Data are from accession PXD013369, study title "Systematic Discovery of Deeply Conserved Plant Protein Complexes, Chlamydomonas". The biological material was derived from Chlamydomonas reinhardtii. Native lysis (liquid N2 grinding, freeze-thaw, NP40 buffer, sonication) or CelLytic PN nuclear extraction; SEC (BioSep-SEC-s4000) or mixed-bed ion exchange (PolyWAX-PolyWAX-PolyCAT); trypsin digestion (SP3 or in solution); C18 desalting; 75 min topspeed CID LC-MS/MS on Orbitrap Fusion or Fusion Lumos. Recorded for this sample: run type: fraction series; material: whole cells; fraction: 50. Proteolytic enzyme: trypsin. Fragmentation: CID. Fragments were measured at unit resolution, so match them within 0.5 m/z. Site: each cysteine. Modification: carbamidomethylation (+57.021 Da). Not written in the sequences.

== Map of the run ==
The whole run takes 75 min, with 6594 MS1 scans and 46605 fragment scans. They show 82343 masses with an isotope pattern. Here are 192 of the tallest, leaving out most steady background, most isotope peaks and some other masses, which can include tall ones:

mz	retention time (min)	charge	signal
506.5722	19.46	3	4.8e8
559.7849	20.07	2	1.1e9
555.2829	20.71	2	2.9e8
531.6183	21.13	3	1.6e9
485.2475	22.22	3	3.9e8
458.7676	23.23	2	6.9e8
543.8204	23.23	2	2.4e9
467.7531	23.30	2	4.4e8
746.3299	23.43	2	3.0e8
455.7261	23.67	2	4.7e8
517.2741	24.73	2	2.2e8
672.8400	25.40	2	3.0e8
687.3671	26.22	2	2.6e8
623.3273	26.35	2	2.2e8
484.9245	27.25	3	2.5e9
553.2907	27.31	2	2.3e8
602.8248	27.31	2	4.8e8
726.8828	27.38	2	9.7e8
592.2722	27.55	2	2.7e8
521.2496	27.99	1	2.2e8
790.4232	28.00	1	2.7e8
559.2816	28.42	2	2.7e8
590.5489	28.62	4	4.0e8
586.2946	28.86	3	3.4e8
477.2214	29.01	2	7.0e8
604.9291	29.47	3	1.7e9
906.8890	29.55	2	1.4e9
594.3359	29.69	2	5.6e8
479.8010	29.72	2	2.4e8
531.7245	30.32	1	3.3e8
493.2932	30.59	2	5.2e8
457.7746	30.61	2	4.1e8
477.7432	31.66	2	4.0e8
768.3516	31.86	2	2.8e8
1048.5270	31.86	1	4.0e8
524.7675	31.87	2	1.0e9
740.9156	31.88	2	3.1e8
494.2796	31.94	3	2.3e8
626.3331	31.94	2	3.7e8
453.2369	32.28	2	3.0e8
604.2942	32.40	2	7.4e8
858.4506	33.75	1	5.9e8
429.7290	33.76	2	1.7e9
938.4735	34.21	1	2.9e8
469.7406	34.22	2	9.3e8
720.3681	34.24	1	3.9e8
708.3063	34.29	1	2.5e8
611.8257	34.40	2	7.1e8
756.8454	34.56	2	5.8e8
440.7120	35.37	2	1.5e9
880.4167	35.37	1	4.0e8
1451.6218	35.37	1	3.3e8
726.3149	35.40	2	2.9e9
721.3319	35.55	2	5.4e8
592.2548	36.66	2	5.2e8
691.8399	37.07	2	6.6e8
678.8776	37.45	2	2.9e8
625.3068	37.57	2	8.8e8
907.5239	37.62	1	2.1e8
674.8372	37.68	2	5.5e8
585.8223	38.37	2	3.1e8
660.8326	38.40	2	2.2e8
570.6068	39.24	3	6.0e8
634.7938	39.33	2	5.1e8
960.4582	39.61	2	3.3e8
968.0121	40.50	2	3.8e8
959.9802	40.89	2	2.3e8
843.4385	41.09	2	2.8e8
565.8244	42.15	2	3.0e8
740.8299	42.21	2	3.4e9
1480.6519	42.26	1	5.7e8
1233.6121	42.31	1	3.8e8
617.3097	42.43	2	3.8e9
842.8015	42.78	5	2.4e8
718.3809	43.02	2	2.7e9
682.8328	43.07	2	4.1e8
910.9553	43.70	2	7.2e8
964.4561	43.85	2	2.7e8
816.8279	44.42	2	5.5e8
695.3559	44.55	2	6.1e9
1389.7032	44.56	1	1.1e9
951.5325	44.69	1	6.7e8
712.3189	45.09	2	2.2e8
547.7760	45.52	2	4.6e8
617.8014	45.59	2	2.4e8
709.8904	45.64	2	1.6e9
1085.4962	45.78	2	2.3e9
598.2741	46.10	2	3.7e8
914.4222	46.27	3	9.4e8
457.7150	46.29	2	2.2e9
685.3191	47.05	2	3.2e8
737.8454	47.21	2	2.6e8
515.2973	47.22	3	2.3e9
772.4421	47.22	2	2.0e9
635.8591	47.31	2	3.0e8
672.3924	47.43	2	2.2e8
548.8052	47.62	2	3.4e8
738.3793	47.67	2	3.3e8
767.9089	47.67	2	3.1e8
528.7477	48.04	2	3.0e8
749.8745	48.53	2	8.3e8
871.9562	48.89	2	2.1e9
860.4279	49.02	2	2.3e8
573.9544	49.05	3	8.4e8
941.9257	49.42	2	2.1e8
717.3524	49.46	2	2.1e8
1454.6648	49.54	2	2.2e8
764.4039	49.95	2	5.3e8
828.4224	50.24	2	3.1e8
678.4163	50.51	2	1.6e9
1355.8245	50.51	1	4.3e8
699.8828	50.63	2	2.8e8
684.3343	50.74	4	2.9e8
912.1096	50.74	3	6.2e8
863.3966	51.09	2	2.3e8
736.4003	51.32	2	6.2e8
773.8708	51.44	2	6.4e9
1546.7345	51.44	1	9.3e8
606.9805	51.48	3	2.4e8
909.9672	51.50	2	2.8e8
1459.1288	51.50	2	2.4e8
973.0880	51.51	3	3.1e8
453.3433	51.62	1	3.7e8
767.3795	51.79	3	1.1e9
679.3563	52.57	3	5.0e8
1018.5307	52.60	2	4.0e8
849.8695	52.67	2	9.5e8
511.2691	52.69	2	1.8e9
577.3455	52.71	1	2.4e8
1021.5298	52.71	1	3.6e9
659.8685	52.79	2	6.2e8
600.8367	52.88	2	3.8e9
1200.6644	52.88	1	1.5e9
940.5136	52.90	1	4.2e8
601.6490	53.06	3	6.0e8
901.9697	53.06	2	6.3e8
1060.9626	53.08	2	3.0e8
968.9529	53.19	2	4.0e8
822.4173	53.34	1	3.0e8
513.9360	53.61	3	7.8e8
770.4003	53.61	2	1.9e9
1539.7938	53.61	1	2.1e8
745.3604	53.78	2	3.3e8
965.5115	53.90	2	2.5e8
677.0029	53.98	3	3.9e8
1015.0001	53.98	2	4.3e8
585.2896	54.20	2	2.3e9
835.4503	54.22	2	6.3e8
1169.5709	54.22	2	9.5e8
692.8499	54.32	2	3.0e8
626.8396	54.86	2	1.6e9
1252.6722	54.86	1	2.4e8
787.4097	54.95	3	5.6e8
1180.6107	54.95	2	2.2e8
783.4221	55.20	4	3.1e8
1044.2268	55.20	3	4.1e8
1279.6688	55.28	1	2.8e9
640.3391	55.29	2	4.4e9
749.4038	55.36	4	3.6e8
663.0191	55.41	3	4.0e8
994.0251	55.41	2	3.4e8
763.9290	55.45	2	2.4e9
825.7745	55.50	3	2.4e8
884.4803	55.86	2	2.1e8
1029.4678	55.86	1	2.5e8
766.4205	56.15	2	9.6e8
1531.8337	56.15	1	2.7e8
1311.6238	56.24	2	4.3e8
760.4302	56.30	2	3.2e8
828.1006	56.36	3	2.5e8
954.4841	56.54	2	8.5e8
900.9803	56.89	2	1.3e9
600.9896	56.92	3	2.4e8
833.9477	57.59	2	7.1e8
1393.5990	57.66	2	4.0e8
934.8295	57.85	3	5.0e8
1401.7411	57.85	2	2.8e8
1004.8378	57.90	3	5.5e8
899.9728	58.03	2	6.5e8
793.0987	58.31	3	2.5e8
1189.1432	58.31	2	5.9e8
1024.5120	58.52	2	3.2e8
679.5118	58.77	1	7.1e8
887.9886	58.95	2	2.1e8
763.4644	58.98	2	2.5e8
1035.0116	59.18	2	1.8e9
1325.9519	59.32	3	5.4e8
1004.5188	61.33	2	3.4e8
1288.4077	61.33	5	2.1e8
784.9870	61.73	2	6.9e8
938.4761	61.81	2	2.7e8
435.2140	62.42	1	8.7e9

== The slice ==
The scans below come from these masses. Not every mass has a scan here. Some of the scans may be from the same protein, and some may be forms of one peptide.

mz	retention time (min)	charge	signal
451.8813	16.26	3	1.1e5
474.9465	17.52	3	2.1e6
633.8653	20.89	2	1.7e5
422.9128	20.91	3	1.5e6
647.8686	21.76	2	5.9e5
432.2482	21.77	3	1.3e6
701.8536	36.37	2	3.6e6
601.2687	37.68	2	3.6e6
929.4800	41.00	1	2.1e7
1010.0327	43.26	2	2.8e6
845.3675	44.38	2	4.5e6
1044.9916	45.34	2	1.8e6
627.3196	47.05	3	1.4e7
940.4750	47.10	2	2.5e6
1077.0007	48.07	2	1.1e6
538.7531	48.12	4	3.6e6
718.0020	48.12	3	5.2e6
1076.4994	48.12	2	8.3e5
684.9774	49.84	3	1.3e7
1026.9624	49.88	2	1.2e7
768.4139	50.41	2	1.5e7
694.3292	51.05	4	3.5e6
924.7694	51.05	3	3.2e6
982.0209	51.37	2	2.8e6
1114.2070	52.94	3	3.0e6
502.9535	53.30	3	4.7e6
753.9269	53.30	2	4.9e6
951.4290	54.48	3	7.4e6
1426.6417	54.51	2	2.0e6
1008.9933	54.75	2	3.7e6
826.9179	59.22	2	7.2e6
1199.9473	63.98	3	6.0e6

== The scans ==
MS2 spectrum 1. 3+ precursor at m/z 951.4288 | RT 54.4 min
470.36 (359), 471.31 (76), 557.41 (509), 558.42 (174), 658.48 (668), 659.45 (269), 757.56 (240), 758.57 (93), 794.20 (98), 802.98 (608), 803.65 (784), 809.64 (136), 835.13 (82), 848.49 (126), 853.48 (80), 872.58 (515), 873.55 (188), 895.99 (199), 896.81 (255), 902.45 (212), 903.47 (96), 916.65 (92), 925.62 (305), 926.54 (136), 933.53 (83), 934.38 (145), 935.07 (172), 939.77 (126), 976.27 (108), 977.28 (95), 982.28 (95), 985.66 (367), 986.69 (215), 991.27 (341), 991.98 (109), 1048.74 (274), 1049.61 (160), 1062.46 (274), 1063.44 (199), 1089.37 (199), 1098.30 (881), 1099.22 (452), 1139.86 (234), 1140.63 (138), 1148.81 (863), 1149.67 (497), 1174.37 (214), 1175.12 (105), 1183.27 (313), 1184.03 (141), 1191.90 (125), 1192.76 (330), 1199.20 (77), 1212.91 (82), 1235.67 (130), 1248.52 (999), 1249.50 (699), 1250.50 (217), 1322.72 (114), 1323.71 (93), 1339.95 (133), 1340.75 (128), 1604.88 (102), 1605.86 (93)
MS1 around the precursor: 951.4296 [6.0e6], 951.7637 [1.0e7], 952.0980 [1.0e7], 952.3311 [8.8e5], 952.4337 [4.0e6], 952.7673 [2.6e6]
Proposed sequence: HGSDFDGWCWPGQSSYLDVTSPVVR
Confidence: high
Source protein: Glucosidase II subunit alpha (CHLRE_03g190500v5, A0A2K3DYA8)
Peak annotations: {"470.36": "y4", "471.31": "y4 iso1", "557.41": "y5", "558.42": "y5 iso1", "658.48": "y6", "659.45": "y6 iso1", "757.56": "y7", "758.57": "y7 iso1", "802.98": "y15^2+", "809.64": "b14^2+", "872.58": "y8", "873.55": "y8 iso1", "895.99": "y16^2+", "902.45": "b8", "903.47": "b8 iso1", "925.62": "b16-H2O^2+", "934.38": "b16^2+", "976.27": "y17^2+", "985.66": "y9", "986.69": "y9 iso1", "991.27": "b17^2+", "1048.74": "b18^2+", "1062.46": "b9", "1063.44": "b9 iso1", "1098.30": "b19^2+", "1148.81": "y10 or b20^2+", "1183.27": "b21-H2O^2+", "1235.67": "y11", "1248.52": "b10", "1249.50": "b10 iso1", "1322.72": "y12", "1323.71": "y12 iso1", "1339.95": "b24^2+", "1604.88": "y15", "1605.86": "y15 iso1"}

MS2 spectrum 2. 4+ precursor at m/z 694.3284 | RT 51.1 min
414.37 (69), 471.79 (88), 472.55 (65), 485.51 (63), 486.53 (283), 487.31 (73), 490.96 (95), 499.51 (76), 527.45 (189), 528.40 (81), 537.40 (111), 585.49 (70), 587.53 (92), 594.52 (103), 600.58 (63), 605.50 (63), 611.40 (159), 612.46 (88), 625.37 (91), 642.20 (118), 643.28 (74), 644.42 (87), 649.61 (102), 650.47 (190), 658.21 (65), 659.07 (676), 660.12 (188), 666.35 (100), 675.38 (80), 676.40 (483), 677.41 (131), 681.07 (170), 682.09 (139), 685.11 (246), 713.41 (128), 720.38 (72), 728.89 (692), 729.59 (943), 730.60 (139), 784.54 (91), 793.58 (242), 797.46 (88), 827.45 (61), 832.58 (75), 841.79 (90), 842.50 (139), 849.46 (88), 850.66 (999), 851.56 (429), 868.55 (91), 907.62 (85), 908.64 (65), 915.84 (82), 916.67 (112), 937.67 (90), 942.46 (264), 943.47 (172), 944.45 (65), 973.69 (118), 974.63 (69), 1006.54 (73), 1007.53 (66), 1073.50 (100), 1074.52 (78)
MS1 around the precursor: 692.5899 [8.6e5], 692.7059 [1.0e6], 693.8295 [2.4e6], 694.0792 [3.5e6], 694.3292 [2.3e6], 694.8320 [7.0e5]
Proposed sequence: HLYIWNDMNEPSVFNGPEITMHK picked at isotope +2
Confidence: fairly high
Other contenders: HLYIWNDMNEPSVFN(deam)GPEITMHK picked at isotope +1 (very low)
The extra dalton could be deamidation or an isotope peak.
Source protein: Glucosidase II subunit alpha (CHLRE_03g190500v5, A0A2K3DYA8)
Peak annotations for the first candidate: {"471.79": "b7^2+", "486.53": "y13^3+", "527.45": "b4", "528.40": "b4 iso1", "537.40": "b8^2+", "587.53": "y10^2+", "594.52": "b9^2+", "611.40": "y5-H2O or y16^3+", "659.07": "b10^2+", "713.41": "b5", "728.89": "y13^2+", "793.58": "y14^2+", "827.45": "b6", "850.66": "y15^2+", "915.84": "y16^2+", "942.46": "b7", "943.47": "b7 iso1", "973.69": "y17^2+", "1073.50": "b8", "1074.52": "b8 iso1"}

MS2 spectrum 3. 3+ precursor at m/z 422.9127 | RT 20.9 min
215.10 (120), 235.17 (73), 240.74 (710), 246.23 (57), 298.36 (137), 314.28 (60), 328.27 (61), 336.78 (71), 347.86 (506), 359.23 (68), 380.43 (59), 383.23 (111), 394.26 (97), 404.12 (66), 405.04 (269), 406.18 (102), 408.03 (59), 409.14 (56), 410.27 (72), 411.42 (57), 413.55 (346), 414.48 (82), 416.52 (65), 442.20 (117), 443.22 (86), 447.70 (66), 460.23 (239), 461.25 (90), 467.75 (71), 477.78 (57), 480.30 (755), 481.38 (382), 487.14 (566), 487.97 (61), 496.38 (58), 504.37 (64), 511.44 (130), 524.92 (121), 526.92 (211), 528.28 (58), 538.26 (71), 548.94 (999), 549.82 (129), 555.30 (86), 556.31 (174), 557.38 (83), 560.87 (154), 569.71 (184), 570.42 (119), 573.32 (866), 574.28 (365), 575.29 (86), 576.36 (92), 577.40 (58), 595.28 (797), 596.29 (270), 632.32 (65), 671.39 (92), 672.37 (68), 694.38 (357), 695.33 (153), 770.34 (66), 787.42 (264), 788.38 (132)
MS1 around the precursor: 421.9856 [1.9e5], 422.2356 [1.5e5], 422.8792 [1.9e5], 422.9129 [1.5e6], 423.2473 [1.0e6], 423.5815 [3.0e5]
Proposed sequence: KMVTIVDPHVK
Confidence: high
Source protein: Glucosidase II subunit alpha (CHLRE_03g190500v5, A0A2K3DYA8)
Peak annotations: {"240.74": "y4^2+", "246.23": "y2", "298.36": "y5^2+", "347.86": "y6^2+", "359.23": "b3", "383.23": "y3", "394.26": "b7^2+", "442.20": "b4-H2O", "460.23": "b4", "461.25": "b4 iso1", "480.30": "y4", "504.37": "y9^2+", "511.44": "b9^2+", "555.30": "b5-H2O", "560.87": "b10^2+ or y10-H2O^2+", "569.71": "y10^2+", "573.32": "b5", "574.28": "b5 iso1", "595.28": "y5", "596.29": "y5 iso1", "694.38": "y6", "695.33": "y6 iso1", "787.42": "b7", "788.38": "b7 iso1"}

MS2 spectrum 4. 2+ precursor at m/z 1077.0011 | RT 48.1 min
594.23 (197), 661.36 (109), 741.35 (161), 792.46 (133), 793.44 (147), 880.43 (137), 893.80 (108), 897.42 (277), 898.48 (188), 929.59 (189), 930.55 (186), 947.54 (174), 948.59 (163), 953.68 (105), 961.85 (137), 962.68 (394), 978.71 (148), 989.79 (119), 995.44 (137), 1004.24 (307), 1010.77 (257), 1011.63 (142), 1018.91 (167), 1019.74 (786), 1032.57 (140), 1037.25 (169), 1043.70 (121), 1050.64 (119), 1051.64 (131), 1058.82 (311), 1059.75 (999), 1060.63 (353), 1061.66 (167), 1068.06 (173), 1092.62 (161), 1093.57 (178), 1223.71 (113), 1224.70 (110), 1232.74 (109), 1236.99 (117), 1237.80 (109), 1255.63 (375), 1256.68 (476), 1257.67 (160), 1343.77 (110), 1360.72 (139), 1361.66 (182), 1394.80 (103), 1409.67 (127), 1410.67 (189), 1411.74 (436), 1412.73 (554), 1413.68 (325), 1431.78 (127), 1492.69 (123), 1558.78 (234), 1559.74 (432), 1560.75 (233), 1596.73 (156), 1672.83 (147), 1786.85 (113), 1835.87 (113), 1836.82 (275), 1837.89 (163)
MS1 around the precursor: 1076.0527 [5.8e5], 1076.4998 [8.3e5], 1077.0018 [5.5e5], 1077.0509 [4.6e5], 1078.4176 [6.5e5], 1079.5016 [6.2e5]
Proposed sequence: DNHNLFGVYYHMGTADGLK picked at isotope +1
Confidence: high
Source protein: Glucosidase II subunit alpha (CHLRE_03g190500v5, A0A2K3DYA8)
Peak annotations: {"594.23": "b5", "661.36": "y7", "741.35": "b6", "792.46": "y8", "880.43": "b8-NH3", "897.42": "b8", "898.48": "b8 iso1", "929.59": "y9", "1032.57": "a9", "1092.62": "y10", "1223.71": "b10", "1224.70": "b10 iso1", "1255.63": "y11", "1360.72": "b11", "1411.74": "y13", "1558.78": "y14", "1835.87": "b16"}

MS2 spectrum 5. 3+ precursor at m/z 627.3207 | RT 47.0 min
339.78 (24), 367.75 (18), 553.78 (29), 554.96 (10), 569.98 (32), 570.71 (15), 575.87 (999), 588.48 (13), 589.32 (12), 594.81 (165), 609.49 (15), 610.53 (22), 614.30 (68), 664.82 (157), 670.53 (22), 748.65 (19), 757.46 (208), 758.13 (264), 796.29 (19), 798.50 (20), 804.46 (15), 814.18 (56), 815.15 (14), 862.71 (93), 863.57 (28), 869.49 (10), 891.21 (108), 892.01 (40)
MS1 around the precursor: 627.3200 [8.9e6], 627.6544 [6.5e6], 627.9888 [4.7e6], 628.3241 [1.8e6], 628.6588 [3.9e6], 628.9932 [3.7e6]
Proposed sequence: VGPIWTGDNAAQWSHLK
Confidence: high
Source protein: Glucosidase II subunit alpha (CHLRE_03g190500v5, A0A2K3DYA8)
Peak annotations: {"664.82": "y12^2+", "670.53": "y5", "757.46": "y13^2+", "814.18": "y14^2+", "862.71": "y15^2+", "891.21": "y16^2+"}

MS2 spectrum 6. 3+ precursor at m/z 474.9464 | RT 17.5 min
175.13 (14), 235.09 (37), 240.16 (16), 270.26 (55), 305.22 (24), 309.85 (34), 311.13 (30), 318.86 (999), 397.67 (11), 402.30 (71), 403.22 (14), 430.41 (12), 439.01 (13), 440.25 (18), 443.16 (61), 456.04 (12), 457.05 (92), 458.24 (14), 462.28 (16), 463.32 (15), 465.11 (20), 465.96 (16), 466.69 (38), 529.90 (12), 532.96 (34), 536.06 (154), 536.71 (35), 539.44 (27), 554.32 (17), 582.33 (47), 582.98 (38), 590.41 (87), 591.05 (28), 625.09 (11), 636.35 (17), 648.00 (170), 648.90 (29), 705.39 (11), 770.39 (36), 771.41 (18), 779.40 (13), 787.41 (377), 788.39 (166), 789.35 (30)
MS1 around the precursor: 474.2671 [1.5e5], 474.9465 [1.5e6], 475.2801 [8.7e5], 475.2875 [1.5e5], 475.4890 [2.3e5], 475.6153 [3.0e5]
Compared with scan 3, this peptide measures about 156.10 Da heavier. The peaks in common include scan 3's b7. Moved by the same mass, divided by the ion's charge: scan 3's y2 to 402.30 (y3 here), y3 to 539.44 (y4 here), y4^2+ to 318.86 (y5^2+ here), y9^2+ to 582.33 (y10^2+ here), y10^2+ to 648.00 (y11^2+ here).
Proposed sequence: KMVTIVDPHVKR
Confidence: high
Source protein: Glucosidase II subunit alpha (CHLRE_03g190500v5, A0A2K3DYA8)
Peak annotations: {"270.26": "y4^2+", "318.86": "y5^2+", "402.30": "y3", "403.22": "y3 iso1", "532.96": "y9^2+", "539.44": "y4", "582.33": "y10^2+", "648.00": "y11^2+", "770.39": "b7-NH3", "771.41": "b7-NH3 iso1", "787.41": "b7", "788.39": "b7 iso1"}

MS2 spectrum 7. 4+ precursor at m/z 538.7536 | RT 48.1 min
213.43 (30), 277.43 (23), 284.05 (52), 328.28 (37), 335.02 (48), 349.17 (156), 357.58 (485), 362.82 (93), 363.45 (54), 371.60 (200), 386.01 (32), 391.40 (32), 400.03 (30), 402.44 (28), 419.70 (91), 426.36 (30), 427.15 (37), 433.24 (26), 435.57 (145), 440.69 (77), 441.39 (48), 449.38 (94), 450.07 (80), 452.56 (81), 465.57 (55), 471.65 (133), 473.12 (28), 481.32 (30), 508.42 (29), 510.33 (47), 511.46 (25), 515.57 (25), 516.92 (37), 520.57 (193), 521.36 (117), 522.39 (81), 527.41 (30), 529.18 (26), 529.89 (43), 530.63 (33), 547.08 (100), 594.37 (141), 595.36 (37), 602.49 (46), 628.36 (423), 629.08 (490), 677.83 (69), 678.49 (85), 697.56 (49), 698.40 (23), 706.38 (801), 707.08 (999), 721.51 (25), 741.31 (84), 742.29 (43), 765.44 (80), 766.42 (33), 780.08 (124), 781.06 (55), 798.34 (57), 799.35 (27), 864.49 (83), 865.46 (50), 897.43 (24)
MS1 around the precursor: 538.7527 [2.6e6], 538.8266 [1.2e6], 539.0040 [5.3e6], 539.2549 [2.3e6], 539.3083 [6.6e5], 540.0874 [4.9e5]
Proposed sequence: DNHNLFGVYYHMGTADGLK
Confidence: fairly high
Source protein: Glucosidase II subunit alpha (CHLRE_03g190500v5, A0A2K3DYA8)
Peak annotations: {"349.17": "b3-H2O", "371.60": "b6^2+", "449.38": "b8^2+", "452.56": "y12^3+", "471.65": "y13^3+", "481.32": "b4", "520.57": "y14^3+", "547.08": "y10^2+", "594.37": "b5", "595.36": "b5 iso1", "628.36": "y11^2+", "677.83": "y12^2+", "706.38": "y13^2+", "741.31": "b6", "742.29": "b6 iso1", "780.08": "y14^2+", "798.34": "b7", "799.35": "b7 iso1", "897.43": "b8"}

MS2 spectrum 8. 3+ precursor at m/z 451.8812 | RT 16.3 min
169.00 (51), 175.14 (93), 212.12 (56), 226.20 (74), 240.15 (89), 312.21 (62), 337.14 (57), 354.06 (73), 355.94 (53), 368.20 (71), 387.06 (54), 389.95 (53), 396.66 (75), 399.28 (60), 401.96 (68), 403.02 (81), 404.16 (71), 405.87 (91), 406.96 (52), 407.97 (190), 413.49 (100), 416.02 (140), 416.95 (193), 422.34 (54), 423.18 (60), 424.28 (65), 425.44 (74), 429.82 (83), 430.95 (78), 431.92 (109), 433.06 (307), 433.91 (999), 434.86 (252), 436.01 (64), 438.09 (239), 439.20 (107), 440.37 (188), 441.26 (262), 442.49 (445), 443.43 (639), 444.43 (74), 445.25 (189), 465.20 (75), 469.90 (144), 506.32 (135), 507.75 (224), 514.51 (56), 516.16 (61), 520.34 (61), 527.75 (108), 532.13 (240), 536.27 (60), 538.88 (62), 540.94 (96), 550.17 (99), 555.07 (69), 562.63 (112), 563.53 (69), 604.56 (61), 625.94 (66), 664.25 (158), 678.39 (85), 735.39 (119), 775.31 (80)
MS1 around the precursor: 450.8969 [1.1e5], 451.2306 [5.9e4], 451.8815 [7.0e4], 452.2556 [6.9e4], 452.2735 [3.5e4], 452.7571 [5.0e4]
Proposed sequence: DNLHYGNVEHR
Confidence: fairly high
Source protein: Glucosidase II subunit alpha (CHLRE_03g190500v5, A0A2K3DYA8)
Peak annotations: {"175.14": "y1", "312.21": "y2", "407.97": "b7^2+", "423.18": "y3-H2O", "438.09": "y7^2+", "441.26": "y3", "506.32": "y8^2+"}

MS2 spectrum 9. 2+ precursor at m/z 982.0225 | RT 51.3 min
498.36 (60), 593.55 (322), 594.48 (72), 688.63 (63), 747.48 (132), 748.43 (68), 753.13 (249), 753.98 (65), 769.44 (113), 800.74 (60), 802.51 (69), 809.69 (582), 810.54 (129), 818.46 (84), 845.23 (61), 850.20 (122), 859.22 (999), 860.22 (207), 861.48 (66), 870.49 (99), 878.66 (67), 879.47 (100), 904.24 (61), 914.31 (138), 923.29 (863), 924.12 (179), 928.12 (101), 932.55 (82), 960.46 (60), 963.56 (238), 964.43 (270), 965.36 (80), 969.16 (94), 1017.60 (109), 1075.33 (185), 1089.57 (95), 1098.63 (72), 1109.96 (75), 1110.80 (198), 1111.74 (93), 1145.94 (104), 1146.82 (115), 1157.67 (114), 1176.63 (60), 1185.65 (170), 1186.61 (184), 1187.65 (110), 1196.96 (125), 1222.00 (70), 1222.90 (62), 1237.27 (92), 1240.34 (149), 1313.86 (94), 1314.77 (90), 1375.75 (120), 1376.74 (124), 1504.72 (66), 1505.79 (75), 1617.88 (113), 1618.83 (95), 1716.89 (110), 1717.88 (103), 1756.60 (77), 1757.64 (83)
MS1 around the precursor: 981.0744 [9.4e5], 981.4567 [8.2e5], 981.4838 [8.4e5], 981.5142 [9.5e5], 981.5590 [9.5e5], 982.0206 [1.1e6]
Proposed sequence: unknown

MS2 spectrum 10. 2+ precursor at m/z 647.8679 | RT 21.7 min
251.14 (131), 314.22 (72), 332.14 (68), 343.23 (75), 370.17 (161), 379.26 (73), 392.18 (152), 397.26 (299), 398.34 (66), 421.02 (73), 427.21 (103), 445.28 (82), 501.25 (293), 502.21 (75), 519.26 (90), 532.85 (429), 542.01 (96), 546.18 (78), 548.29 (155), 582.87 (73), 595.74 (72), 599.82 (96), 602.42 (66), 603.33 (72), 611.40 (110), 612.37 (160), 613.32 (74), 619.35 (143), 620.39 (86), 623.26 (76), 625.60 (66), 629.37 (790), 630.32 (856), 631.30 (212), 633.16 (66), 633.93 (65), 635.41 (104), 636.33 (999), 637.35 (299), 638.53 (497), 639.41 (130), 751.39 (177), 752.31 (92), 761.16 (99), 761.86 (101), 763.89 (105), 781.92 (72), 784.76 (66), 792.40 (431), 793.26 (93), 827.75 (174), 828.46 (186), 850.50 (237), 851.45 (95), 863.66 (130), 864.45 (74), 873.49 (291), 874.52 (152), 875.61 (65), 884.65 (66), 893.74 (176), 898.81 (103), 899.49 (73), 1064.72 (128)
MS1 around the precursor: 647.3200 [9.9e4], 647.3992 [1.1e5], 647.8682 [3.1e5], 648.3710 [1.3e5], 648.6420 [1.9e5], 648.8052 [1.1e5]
Proposed sequence: MVTIVDPHVKR
Confidence: high
Source protein: Glucosidase II subunit alpha (CHLRE_03g190500v5, A0A2K3DYA8)
Peak annotations: {"314.22": "b3-H2O", "332.14": "b3", "427.21": "b4-H2O", "445.28": "b4", "532.85": "y9^2+", "619.35": "y5-NH3", "636.33": "y5", "637.35": "y5 iso1", "638.53": "precursor-H2O^2+", "751.39": "y6", "752.31": "y6 iso1", "850.50": "y7", "851.45": "y7 iso1", "1064.72": "y9"}

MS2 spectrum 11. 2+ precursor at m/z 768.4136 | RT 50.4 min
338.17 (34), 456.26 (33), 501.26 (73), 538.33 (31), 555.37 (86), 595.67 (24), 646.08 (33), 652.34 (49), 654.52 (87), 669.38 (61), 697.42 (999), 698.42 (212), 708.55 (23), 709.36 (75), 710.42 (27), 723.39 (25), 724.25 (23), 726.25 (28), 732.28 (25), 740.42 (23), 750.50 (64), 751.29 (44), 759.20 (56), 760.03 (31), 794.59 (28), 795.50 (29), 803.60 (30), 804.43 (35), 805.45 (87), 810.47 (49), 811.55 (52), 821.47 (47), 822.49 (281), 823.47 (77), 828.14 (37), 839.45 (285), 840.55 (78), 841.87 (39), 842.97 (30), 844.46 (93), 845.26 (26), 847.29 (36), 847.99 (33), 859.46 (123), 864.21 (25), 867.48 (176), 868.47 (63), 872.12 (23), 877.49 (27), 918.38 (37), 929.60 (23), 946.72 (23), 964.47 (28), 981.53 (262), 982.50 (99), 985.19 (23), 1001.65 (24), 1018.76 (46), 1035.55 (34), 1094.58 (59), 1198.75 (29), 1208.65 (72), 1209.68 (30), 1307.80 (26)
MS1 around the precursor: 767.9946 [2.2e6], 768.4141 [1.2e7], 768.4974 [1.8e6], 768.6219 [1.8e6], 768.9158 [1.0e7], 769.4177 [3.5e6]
Proposed sequence: VEVNLNGIPVYYR
Confidence: high
Source protein: Glucosidase II subunit alpha (CHLRE_03g190500v5, A0A2K3DYA8)
Peak annotations: {"338.17": "y2", "501.26": "y3", "538.33": "b5-NH3", "555.37": "b5", "652.34": "b6-NH3", "654.52": "y11^2+", "669.38": "b6", "697.42": "y5", "698.42": "y5 iso1", "709.36": "b7-NH3", "710.42": "b7-NH3 iso1", "810.47": "y6", "821.47": "b8-H2O", "822.49": "b8-NH3", "823.47": "b8-NH3 iso1", "839.45": "b8", "840.55": "b8 iso1", "867.48": "y7", "868.47": "y7 iso1", "964.47": "y8-NH3", "981.53": "y8", "982.50": "y8 iso1", "1035.55": "b10", "1094.58": "y9", "1198.75": "b11", "1208.65": "y10", "1209.68": "y10 iso1", "1307.80": "y11"}

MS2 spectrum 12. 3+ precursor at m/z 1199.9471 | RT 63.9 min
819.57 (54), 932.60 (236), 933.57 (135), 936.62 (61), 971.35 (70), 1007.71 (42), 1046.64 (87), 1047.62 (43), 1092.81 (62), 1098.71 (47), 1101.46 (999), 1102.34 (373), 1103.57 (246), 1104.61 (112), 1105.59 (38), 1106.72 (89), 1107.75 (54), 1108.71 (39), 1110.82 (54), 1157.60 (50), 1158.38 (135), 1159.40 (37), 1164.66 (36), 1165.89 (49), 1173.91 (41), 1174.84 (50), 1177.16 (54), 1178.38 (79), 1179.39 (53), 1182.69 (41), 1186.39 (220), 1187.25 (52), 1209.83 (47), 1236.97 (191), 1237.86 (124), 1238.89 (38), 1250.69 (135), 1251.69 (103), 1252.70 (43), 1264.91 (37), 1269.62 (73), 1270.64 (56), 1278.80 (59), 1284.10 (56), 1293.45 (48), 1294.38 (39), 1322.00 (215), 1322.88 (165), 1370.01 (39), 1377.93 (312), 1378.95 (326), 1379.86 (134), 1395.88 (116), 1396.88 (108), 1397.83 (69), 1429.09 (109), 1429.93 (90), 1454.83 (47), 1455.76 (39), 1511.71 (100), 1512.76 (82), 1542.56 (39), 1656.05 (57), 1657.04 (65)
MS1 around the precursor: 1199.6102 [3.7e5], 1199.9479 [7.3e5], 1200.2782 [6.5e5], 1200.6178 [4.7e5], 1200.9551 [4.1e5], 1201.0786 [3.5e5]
Proposed sequence: VSVPMLLTLGLTGLPYSGADVGGFFGNPDAELMTR picked at isotope +2
Confidence: fairly high
Source protein: Glucosidase II subunit alpha (CHLRE_03g190500v5, A0A2K3DYA8)
Peak annotations: {"932.60": "y8", "933.57": "y8 iso1", "1046.64": "y9", "1047.62": "y9 iso1", "1101.46": "y21^2+", "1103.57": "y10", "1104.61": "y10 iso1", "1106.72": "b11-H2O", "1107.75": "b11-H2O iso1", "1157.60": "y22^2+", "1186.39": "y23^2+", "1236.97": "y24^2+", "1250.69": "y11", "1251.69": "y11 iso1", "1322.00": "y26^2+", "1377.93": "b14-H2O", "1395.88": "b14", "1396.88": "b14 iso1", "1429.09": "y28^2+", "1454.83": "y13", "1455.76": "y13 iso1", "1511.71": "y14", "1512.76": "y14 iso1"}

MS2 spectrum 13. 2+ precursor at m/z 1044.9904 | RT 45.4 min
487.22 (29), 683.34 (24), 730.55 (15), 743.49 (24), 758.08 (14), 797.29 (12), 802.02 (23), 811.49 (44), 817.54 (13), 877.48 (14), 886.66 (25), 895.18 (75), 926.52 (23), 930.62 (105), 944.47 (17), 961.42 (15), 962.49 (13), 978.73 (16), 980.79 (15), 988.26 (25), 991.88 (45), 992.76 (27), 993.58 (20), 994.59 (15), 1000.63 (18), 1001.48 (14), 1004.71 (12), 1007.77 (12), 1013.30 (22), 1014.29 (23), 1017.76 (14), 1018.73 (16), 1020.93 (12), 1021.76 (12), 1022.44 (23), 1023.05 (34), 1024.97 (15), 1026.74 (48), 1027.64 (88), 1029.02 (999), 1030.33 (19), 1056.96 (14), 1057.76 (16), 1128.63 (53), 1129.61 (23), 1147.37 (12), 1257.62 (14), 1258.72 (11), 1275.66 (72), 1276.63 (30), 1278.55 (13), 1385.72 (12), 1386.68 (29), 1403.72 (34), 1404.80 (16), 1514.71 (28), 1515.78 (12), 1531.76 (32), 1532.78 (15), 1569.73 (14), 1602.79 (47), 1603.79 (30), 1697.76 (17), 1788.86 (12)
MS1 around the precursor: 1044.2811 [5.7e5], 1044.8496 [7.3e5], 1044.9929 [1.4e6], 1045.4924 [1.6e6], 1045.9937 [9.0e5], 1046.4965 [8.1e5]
Proposed sequence: NWWAQQFTTDKYQGSTK
Confidence: high
Source protein: Glucosidase II subunit alpha (CHLRE_03g190500v5, A0A2K3DYA8)
Peak annotations: {"487.22": "b3", "683.34": "y6", "802.02": "y14^2+", "811.49": "y7", "895.18": "y15^2+", "926.52": "y8", "988.26": "y16^2+", "1027.64": "y9", "1128.63": "y10", "1129.61": "y10 iso1", "1275.66": "y11", "1276.63": "y11 iso1", "1278.55": "b10", "1386.68": "y12-NH3", "1403.72": "y12", "1404.80": "y12 iso1", "1514.71": "y13-NH3", "1515.78": "y13-NH3 iso1", "1531.76": "y13", "1532.78": "y13 iso1", "1569.73": "b12", "1602.79": "y14", "1603.79": "y14 iso1", "1697.76": "b13"}

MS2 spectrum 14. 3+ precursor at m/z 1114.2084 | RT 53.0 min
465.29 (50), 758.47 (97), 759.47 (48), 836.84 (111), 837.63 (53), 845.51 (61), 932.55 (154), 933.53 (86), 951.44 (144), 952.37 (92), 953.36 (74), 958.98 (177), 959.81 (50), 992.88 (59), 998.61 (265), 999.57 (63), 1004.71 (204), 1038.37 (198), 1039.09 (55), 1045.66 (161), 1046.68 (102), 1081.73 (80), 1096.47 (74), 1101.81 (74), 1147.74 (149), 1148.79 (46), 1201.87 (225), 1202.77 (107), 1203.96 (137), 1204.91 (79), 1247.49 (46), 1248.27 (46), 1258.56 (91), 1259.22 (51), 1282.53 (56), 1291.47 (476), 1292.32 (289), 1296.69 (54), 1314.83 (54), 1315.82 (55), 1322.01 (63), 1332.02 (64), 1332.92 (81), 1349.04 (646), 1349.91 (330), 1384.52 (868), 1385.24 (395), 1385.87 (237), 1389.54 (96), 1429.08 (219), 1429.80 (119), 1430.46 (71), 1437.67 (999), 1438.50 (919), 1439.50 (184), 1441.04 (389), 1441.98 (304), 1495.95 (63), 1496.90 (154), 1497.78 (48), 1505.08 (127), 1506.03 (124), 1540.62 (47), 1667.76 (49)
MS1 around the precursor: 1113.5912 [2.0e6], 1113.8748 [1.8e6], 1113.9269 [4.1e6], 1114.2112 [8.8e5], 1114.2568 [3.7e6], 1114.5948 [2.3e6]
Proposed sequence: STAAQLADPYTLVVAADDKGEAEGQLYVDDGR picked at isotope +2
Confidence: medium
Source protein: Glucosidase II subunit alpha (CHLRE_03g190500v5, A0A2K3DYA8), if the peptide is right
Peak annotations: {"758.47": "b8", "759.47": "b8 iso1", "1004.71": "y19^2+", "1291.47": "y24^2+", "1349.04": "y25^2+", "1384.52": "y26^2+", "1389.54": "b27^2+", "1441.04": "y27^2+", "1495.95": "y28-H2O^2+", "1496.90": "b29^2+", "1505.08": "y28^2+", "1540.62": "y29^2+"}

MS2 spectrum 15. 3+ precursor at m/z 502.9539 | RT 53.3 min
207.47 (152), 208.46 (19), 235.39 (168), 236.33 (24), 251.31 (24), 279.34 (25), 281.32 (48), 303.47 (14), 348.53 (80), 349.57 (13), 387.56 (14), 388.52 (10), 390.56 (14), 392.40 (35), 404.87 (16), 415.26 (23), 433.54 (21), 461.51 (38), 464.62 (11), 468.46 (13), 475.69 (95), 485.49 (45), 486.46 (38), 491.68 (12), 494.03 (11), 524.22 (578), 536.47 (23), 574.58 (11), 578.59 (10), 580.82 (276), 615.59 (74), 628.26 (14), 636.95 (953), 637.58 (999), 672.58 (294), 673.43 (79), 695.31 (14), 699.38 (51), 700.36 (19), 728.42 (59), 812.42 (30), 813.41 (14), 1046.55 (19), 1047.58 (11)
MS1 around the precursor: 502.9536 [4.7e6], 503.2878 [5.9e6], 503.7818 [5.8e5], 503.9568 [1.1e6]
Proposed sequence: YALLPHIYTLFR
Confidence: high
Source protein: Glucosidase II subunit alpha (CHLRE_03g190500v5, A0A2K3DYA8)
Peak annotations: {"207.47": "a2", "235.39": "b2", "433.54": "a4", "461.51": "b4", "475.69": "y7^2+", "524.22": "y8^2+", "536.47": "y4", "580.82": "y9^2+", "636.95": "y10^2+", "672.58": "y11^2+", "699.38": "y5", "700.36": "y5 iso1"}

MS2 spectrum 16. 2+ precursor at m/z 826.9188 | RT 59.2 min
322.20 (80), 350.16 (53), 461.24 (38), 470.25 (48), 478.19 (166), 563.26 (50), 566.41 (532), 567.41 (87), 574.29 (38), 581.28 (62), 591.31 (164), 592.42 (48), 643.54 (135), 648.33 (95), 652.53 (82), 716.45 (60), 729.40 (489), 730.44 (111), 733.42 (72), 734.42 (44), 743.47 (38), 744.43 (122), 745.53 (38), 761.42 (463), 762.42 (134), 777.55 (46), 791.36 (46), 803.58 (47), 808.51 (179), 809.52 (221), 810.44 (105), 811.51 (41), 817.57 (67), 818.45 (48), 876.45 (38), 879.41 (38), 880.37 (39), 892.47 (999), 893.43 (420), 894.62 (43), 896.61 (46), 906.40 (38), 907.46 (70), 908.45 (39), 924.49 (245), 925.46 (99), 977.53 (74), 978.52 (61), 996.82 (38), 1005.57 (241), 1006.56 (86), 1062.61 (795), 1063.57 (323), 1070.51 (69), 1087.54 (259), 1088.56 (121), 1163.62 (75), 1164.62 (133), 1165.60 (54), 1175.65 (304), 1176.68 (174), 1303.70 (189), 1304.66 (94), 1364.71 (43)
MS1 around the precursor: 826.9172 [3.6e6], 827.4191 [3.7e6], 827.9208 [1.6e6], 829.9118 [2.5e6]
Proposed sequence: WYQLGIYYPFFR
Confidence: high
Source protein: Glucosidase II subunit alpha (CHLRE_03g190500v5, A0A2K3DYA8)
Peak annotations: {"322.20": "y2 or a2", "350.16": "b2", "461.24": "b3-NH3", "478.19": "b3", "563.26": "a4", "566.41": "y4", "567.41": "y4 iso1", "574.29": "b4-NH3", "591.31": "b4", "592.42": "b4 iso1", "648.33": "b5", "652.53": "y10^2+", "729.40": "y5", "730.44": "y5 iso1", "733.42": "a6", "743.47": "b6-H2O", "744.43": "b6-NH3", "745.53": "b6-NH3 iso1", "761.42": "b6", "762.42": "b6 iso1", "892.47": "y6", "893.43": "y6 iso1", "906.40": "b7-H2O", "907.46": "b7-NH3", "908.45": "b7-NH3 iso1", "924.49": "b7", "925.46": "b7 iso1", "1005.57": "y7", "1006.56": "y7 iso1", "1062.61": "y8", "1063.57": "y8 iso1", "1070.51": "b8-NH3", "1087.54": "b8", "1088.56": "b8 iso1", "1175.65": "y9", "1176.68": "y9 iso1", "1303.70": "y10", "1304.66": "y10 iso1"}

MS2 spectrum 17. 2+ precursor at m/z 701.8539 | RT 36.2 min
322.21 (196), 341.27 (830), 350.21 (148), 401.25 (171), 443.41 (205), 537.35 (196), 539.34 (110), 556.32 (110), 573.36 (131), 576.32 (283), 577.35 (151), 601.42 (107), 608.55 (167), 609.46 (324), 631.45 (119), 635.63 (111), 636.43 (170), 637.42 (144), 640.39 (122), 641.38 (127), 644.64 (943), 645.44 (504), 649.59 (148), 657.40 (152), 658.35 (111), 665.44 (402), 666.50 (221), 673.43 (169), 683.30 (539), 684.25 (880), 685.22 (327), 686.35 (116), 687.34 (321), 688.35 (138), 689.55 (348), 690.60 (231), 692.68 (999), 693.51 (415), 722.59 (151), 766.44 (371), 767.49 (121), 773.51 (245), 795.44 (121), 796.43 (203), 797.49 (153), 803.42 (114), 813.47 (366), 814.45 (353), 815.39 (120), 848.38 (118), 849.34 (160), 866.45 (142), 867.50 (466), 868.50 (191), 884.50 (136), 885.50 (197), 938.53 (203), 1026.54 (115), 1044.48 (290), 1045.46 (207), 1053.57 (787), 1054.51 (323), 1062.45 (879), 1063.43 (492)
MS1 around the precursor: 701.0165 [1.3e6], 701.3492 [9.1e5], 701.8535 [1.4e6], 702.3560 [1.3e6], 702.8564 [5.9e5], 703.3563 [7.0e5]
Proposed sequence: WYDATTGAPVPPK
Confidence: high
Source protein: Glucosidase II subunit alpha (CHLRE_03g190500v5, A0A2K3DYA8)
Peak annotations: {"322.21": "a2", "341.27": "y3", "350.21": "b2", "537.35": "y5", "665.44": "y7", "666.50": "y7 iso1", "692.68": "precursor-H2O^2+", "766.44": "y8", "767.49": "y8 iso1", "795.44": "b7", "848.38": "b8-H2O", "866.45": "b8", "867.50": "y9", "868.50": "y9 iso1", "938.53": "y10", "1044.48": "b10-H2O", "1045.46": "b10-H2O iso1", "1053.57": "y11", "1054.51": "y11 iso1", "1062.45": "b10", "1063.43": "b10 iso1"}

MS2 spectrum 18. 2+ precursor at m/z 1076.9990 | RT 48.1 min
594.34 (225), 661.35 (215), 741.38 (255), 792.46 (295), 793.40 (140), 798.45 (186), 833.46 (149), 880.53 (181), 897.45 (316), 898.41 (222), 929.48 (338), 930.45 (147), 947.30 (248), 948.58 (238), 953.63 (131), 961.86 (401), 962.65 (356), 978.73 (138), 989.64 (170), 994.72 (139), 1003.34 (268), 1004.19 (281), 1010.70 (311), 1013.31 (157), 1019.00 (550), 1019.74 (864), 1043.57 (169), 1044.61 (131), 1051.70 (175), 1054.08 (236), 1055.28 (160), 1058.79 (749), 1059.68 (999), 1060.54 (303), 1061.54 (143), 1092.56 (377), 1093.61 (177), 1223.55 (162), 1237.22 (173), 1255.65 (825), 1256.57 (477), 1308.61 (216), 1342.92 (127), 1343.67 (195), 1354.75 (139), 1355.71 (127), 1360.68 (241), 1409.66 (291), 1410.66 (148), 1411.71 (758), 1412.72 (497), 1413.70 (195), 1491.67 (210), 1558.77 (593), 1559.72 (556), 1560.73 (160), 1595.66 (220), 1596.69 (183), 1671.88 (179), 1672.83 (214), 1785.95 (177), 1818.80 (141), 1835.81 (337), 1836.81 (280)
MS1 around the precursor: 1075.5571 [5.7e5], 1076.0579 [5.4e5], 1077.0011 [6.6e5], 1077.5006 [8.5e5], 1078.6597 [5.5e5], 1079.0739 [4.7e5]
Proposed sequence: DNHNLFGVYYHMGTADGLK picked at isotope +1
Confidence: high
Source protein: Glucosidase II subunit alpha (CHLRE_03g190500v5, A0A2K3DYA8)
Peak annotations: {"594.34": "b5", "661.35": "y7", "741.38": "b6", "792.46": "y8", "793.40": "y8 iso1", "798.45": "b7", "880.53": "b8-NH3", "897.45": "b8", "898.41": "b8 iso1", "929.48": "y9", "930.45": "y9 iso1", "961.86": "y17^2+", "1019.00": "y18^2+", "1043.57": "b9-NH3", "1044.61": "b9-NH3 iso1", "1092.56": "y10", "1093.61": "y10 iso1", "1223.55": "b10", "1255.65": "y11", "1256.57": "y11 iso1", "1343.67": "b11-NH3", "1354.75": "y12", "1355.71": "y12 iso1", "1360.68": "b11", "1411.71": "y13", "1412.72": "y13 iso1", "1491.67": "b12", "1558.77": "y14", "1559.72": "y14 iso1", "1671.88": "y15", "1672.83": "y15 iso1", "1785.95": "y16", "1818.80": "b16-NH3", "1835.81": "b16", "1836.81": "b16 iso1"}

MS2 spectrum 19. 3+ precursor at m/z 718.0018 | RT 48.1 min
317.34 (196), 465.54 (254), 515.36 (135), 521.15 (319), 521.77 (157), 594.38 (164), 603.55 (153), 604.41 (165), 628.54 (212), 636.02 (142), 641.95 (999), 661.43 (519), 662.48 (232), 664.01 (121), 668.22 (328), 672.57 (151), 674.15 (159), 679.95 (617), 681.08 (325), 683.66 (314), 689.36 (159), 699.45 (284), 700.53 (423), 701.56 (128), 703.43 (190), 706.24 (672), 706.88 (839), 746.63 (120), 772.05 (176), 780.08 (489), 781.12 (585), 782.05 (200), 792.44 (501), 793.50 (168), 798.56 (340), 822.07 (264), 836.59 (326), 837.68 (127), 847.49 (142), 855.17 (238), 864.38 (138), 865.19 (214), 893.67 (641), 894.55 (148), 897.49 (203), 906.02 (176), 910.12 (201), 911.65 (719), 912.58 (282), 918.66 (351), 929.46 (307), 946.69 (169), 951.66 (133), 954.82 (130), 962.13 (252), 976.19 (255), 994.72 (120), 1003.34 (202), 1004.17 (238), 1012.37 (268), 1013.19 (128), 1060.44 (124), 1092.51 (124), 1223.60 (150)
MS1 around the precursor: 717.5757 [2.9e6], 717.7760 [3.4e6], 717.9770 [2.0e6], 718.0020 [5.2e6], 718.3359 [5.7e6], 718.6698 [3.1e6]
The same neutral mass as scan 7, at another charge and at about the same time. The peaks in common include scan 7's b5, b7, b8, y11^2+, y13^2+ and y14^2+.
Proposed sequence: DNHNLFGVYYHMGTADGLK
Confidence: high
Source protein: Glucosidase II subunit alpha (CHLRE_03g190500v5, A0A2K3DYA8)
Peak annotations: {"317.34": "y3", "594.38": "b5", "603.55": "b10-H2O^2+", "604.41": "y6", "628.54": "y11^2+", "641.95": "y17^3+", "661.43": "y7", "662.48": "y7 iso1", "679.95": "y18^3+", "706.24": "y13^2+", "746.63": "b12^2+", "780.08": "y14^2+", "792.44": "y8", "793.50": "y8 iso1", "798.56": "b7", "836.59": "y15^2+", "893.67": "y16^2+", "897.49": "b8", "918.66": "b16^2+", "929.46": "y9", "962.13": "y17^2+", "994.72": "b18-H2O^2+", "1060.44": "b9", "1092.51": "y10", "1223.60": "b10"}

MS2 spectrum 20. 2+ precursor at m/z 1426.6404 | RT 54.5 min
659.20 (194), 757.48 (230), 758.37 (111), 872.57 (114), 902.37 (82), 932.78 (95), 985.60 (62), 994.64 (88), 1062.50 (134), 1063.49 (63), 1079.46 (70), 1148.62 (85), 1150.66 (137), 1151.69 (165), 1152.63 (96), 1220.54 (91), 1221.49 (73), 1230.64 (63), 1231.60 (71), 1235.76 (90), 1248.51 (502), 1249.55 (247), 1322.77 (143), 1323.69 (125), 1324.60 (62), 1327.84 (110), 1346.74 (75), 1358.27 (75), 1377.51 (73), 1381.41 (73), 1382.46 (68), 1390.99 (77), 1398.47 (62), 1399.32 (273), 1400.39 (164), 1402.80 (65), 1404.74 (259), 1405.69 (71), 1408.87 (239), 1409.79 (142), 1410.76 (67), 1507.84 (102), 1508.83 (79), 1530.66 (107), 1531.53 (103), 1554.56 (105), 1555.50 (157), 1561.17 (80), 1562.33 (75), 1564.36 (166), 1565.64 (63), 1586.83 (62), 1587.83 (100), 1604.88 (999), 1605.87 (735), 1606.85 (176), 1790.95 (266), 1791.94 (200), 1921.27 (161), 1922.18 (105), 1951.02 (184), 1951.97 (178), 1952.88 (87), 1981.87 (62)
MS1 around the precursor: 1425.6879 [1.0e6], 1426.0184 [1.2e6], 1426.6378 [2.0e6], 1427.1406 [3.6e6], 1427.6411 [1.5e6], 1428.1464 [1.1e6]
The same neutral mass as scan 1, in a different charge state and at about the same time. Shared peaks include that scan's b9, b10, y7, y8, y9, y11, y12 and y15.
Proposed sequence: HGSDFDGWCWPGQSSYLDVTSPVVR
Confidence: high
Source protein: Glucosidase II subunit alpha (CHLRE_03g190500v5, A0A2K3DYA8)
Peak annotations: {"659.20": "b6", "757.48": "y7", "758.37": "y7 iso1", "872.57": "y8", "902.37": "b8", "985.60": "y9", "1062.50": "b9", "1063.49": "b9 iso1", "1148.62": "y10", "1220.54": "a10", "1230.64": "b10-H2O", "1235.76": "y11", "1248.51": "b10", "1249.55": "b10 iso1", "1322.77": "y12", "1323.69": "y12 iso1", "1358.27": "y24^2+", "1507.84": "y14", "1508.83": "y14 iso1", "1530.66": "b13", "1531.53": "b13 iso1", "1586.83": "y15-H2O", "1587.83": "y15-NH3", "1604.88": "y15", "1605.87": "y15 iso1", "1790.95": "y16", "1791.94": "y16 iso1", "1951.02": "y17", "1951.97": "y17 iso1"}

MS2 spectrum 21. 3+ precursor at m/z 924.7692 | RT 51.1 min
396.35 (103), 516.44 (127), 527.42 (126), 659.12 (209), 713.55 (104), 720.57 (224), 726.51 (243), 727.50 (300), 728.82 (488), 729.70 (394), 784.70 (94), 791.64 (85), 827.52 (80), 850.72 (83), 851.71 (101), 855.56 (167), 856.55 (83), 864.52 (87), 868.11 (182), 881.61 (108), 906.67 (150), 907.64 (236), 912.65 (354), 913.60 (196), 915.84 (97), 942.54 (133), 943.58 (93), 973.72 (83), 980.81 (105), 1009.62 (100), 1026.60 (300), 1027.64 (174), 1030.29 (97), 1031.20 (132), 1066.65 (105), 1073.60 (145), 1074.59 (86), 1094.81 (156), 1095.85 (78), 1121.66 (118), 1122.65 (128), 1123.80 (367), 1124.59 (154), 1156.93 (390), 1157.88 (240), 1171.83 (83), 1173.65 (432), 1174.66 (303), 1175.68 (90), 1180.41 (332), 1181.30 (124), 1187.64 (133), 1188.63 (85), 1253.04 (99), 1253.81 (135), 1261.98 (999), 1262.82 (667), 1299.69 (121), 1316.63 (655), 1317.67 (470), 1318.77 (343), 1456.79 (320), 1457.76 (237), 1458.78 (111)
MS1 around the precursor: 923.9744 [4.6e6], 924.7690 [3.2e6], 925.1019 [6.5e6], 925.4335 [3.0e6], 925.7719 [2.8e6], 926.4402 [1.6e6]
Proposed sequence: HLYIWNDMNEPSVFNGPEITMHK
Confidence: high
Source protein: Glucosidase II subunit alpha (CHLRE_03g190500v5, A0A2K3DYA8)
Peak annotations: {"396.35": "b3-H2O", "516.44": "y4", "527.42": "b4", "659.12": "b10^2+", "713.55": "b5", "728.82": "y13^2+", "791.64": "b13-H2O^2+", "827.52": "b6", "850.72": "y15^2+", "855.56": "y7", "856.55": "y7 iso1", "912.65": "y8", "913.60": "y8 iso1", "942.54": "b7", "943.58": "b7 iso1", "973.72": "y17^2+", "1026.60": "y9", "1027.64": "y9 iso1", "1073.60": "b8", "1074.59": "b8 iso1", "1123.80": "y19^2+", "1173.65": "y10", "1174.66": "y10 iso1", "1180.41": "y20^2+", "1187.64": "b9", "1188.63": "b9 iso1", "1261.98": "y21^2+", "1299.69": "b10-NH3", "1316.63": "b10", "1317.67": "b10 iso1", "1456.79": "y13", "1457.76": "y13 iso1"}

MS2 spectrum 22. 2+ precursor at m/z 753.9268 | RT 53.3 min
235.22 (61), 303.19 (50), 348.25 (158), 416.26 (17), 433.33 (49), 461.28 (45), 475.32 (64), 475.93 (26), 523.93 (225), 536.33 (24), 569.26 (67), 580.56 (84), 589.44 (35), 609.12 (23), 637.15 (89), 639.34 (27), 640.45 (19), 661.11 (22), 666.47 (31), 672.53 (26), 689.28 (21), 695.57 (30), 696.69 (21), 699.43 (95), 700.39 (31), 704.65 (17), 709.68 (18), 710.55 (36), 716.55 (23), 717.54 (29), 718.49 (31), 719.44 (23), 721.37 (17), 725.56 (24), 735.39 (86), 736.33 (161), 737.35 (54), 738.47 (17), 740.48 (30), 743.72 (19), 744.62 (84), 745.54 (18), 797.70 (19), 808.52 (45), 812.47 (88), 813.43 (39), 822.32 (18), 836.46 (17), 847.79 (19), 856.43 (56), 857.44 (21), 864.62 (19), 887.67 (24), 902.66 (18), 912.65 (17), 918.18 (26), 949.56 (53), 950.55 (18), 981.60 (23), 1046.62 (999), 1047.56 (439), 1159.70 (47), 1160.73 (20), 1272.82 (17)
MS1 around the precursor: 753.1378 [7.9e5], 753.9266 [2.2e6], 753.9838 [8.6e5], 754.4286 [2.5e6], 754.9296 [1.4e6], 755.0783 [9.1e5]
The same neutral mass as scan 15, in a different charge state and at about the same time. Shared peaks include that scan's b4, y4, y5, y7^2+, y8^2+, y9^2+, y10^2+ and y11^2+.
Proposed sequence: YALLPHIYTLFR
Confidence: high
Source protein: Glucosidase II subunit alpha (CHLRE_03g190500v5, A0A2K3DYA8)
Peak annotations: {"235.22": "b2", "348.25": "b3", "433.33": "a4", "461.28": "b4", "475.32": "y7^2+", "523.93": "y8^2+", "536.33": "y4", "580.56": "y9^2+", "637.15": "y10^2+", "672.53": "y11^2+", "695.57": "b6", "699.43": "y5", "700.39": "y5 iso1", "744.62": "precursor-H2O^2+", "808.52": "b7", "812.47": "y6", "813.43": "y6 iso1", "949.56": "y7", "950.55": "y7 iso1", "1046.62": "y8", "1047.56": "y8 iso1", "1159.70": "y9", "1160.73": "y9 iso1"}

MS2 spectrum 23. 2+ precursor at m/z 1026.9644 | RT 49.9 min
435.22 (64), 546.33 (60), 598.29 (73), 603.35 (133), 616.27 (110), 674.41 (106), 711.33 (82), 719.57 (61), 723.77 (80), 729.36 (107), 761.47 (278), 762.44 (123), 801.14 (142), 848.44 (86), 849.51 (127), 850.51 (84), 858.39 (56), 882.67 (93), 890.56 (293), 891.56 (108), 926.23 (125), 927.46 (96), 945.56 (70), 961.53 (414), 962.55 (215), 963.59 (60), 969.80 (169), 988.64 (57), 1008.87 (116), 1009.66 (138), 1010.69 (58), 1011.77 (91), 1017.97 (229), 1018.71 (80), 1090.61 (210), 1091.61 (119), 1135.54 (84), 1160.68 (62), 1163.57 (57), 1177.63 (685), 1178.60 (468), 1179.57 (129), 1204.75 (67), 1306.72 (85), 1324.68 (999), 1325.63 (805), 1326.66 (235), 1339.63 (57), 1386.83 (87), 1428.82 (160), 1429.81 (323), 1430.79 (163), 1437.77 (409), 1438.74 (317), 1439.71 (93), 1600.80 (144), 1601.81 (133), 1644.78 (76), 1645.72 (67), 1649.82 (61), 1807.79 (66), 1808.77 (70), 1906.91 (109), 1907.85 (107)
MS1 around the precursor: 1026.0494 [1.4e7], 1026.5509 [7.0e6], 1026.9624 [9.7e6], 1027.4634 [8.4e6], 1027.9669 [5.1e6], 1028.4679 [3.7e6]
Proposed sequence: DSSYYIFSEAESAGHYVK
Confidence: high
Source protein: Glucosidase II subunit alpha (CHLRE_03g190500v5, A0A2K3DYA8)
Peak annotations: {"435.22": "b4-H2O", "546.33": "y4", "598.29": "b5-H2O", "603.35": "y5", "616.27": "b5", "674.41": "y6", "711.33": "b6-H2O", "719.57": "y13^2+", "729.36": "b6", "761.47": "y7", "762.44": "y7 iso1", "801.14": "y14^2+", "848.44": "a7", "858.39": "b7-H2O", "882.67": "y15^2+", "890.56": "y8", "891.56": "y8 iso1", "926.23": "y16^2+", "945.56": "b8-H2O", "961.53": "y9", "962.55": "y9 iso1", "969.80": "y17^2+", "1017.97": "precursor-H2O^2+", "1090.61": "y10", "1091.61": "y10 iso1", "1135.54": "a10", "1160.68": "y11-NH3", "1163.57": "b10", "1177.63": "y11", "1178.60": "y11 iso1", "1306.72": "y12-H2O", "1324.68": "y12", "1325.63": "y12 iso1", "1437.77": "y13", "1438.74": "y13 iso1", "1600.80": "y14", "1601.81": "y14 iso1", "1644.78": "b15", "1645.72": "b15 iso1", "1807.79": "b16", "1808.77": "b16 iso1", "1906.91": "b17", "1907.85": "b17 iso1"}

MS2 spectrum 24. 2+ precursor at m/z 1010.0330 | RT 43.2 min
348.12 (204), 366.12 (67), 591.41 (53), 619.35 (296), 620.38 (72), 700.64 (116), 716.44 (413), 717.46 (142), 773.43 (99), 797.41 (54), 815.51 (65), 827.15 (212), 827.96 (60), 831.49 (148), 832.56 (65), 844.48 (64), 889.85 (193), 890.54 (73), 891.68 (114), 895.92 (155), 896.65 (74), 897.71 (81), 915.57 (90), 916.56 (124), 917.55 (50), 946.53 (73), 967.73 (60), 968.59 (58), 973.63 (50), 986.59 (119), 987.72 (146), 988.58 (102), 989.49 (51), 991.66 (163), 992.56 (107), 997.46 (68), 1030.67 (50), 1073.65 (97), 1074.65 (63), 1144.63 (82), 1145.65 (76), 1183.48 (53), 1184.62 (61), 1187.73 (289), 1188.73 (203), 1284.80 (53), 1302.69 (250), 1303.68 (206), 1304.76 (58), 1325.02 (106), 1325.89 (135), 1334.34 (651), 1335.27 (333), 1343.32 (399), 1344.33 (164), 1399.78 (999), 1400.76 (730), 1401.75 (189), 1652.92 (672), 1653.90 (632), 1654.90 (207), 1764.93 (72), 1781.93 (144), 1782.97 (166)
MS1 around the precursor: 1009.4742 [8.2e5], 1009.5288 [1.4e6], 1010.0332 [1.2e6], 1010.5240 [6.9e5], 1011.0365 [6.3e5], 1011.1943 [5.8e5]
Proposed sequence: HVEPGVPDGTLTVPTTIER picked at isotope +1
Confidence: high
Source protein: Glucosidase II subunit alpha (CHLRE_03g190500v5, A0A2K3DYA8)
Peak annotations: {"348.12": "b3-H2O", "366.12": "b3", "591.41": "a6", "619.35": "y5 or b6", "700.64": "y13^2+ or b14^2+", "716.44": "y6 or b7", "797.41": "y7-H2O", "815.51": "y7", "827.15": "y16^2+", "831.49": "b8", "832.56": "b8 iso1", "891.68": "y17^2+", "916.56": "y8", "917.55": "y8 iso1", "989.49": "b10", "1187.73": "y11", "1188.73": "y11 iso1", "1302.69": "y12 or b13", "1399.78": "y13", "1400.76": "y13 iso1", "1652.92": "y16", "1653.90": "y16 iso1", "1764.93": "y17-NH3", "1781.93": "y17", "1782.97": "y17 iso1"}

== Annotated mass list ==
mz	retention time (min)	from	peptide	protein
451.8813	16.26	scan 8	DNLHYGNVEHR	Glucosidase II subunit alpha (A0A2K3DYA8)
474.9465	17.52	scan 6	KMVTIVDPHVKR	Glucosidase II subunit alpha (A0A2K3DYA8)
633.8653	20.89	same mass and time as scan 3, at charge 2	KMVTIVDPHVK	Glucosidase II subunit alpha (A0A2K3DYA8)
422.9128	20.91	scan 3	KMVTIVDPHVK	Glucosidase II subunit alpha (A0A2K3DYA8)
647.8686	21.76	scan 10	MVTIVDPHVKR	Glucosidase II subunit alpha (A0A2K3DYA8)
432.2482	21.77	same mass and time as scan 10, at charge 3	MVTIVDPHVKR	Glucosidase II subunit alpha (A0A2K3DYA8)
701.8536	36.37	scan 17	WYDATTGAPVPPK	Glucosidase II subunit alpha (A0A2K3DYA8)
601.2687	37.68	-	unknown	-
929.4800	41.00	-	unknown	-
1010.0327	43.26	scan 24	HVEPGVPDGTLTVPTTIER picked at isotope +1	Glucosidase II subunit alpha (A0A2K3DYA8)
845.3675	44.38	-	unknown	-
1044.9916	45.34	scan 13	NWWAQQFTTDKYQGSTK	Glucosidase II subunit alpha (A0A2K3DYA8)
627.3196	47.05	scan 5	VGPIWTGDNAAQWSHLK	Glucosidase II subunit alpha (A0A2K3DYA8)
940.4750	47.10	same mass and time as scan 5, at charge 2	VGPIWTGDNAAQWSHLK	Glucosidase II subunit alpha (A0A2K3DYA8)
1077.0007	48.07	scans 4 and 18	DNHNLFGVYYHMGTADGLK picked at isotope +1	Glucosidase II subunit alpha (A0A2K3DYA8)
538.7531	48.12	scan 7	DNHNLFGVYYHMGTADGLK	Glucosidase II subunit alpha (A0A2K3DYA8)
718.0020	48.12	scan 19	DNHNLFGVYYHMGTADGLK	Glucosidase II subunit alpha (A0A2K3DYA8)
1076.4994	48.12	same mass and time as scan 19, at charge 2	DNHNLFGVYYHMGTADGLK	Glucosidase II subunit alpha (A0A2K3DYA8)
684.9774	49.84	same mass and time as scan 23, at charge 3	DSSYYIFSEAESAGHYVK	Glucosidase II subunit alpha (A0A2K3DYA8)
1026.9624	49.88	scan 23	DSSYYIFSEAESAGHYVK	Glucosidase II subunit alpha (A0A2K3DYA8)
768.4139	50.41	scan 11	VEVNLNGIPVYYR	Glucosidase II subunit alpha (A0A2K3DYA8)
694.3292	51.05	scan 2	HLYIWNDMNEPSVFNGPEITMHK picked at isotope +2	Glucosidase II subunit alpha (A0A2K3DYA8)
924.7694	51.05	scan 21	HLYIWNDMNEPSVFNGPEITMHK	Glucosidase II subunit alpha (A0A2K3DYA8)
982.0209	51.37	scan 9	unknown	-
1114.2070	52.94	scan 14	STAAQLADPYTLVVAADDKGEAEGQLYVDDGR picked at isotope +2 (uncertain)	Glucosidase II subunit alpha (A0A2K3DYA8), if the peptide is right
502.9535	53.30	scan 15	YALLPHIYTLFR	Glucosidase II subunit alpha (A0A2K3DYA8)
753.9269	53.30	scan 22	YALLPHIYTLFR	Glucosidase II subunit alpha (A0A2K3DYA8)
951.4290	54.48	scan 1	HGSDFDGWCWPGQSSYLDVTSPVVR	Glucosidase II subunit alpha (A0A2K3DYA8)
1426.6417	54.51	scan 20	HGSDFDGWCWPGQSSYLDVTSPVVR	Glucosidase II subunit alpha (A0A2K3DYA8)
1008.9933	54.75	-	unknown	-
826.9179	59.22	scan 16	WYQLGIYYPFFR	Glucosidase II subunit alpha (A0A2K3DYA8)
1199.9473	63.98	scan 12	VSVPMLLTLGLTGLPYSGADVGGFFGNPDAELMTR picked at isotope +2	Glucosidase II subunit alpha (A0A2K3DYA8)

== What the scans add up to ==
- Scans 1, 2, 3, 4, 5, 6, 7, 8, 10, 11, 12, 13, 15, 16, 17, 18, 19, 20, 21, 22, 23 and 24: 16 peptides of Glucosidase II subunit alpha (CHLRE_03g190500v5, A0A2K3DYA8). These scans cover residues 403-432, 435-529, 557-620, 651-662, 721-733, 739-751 and 822-840 of its 907 residues. Scan 14 may belong here too.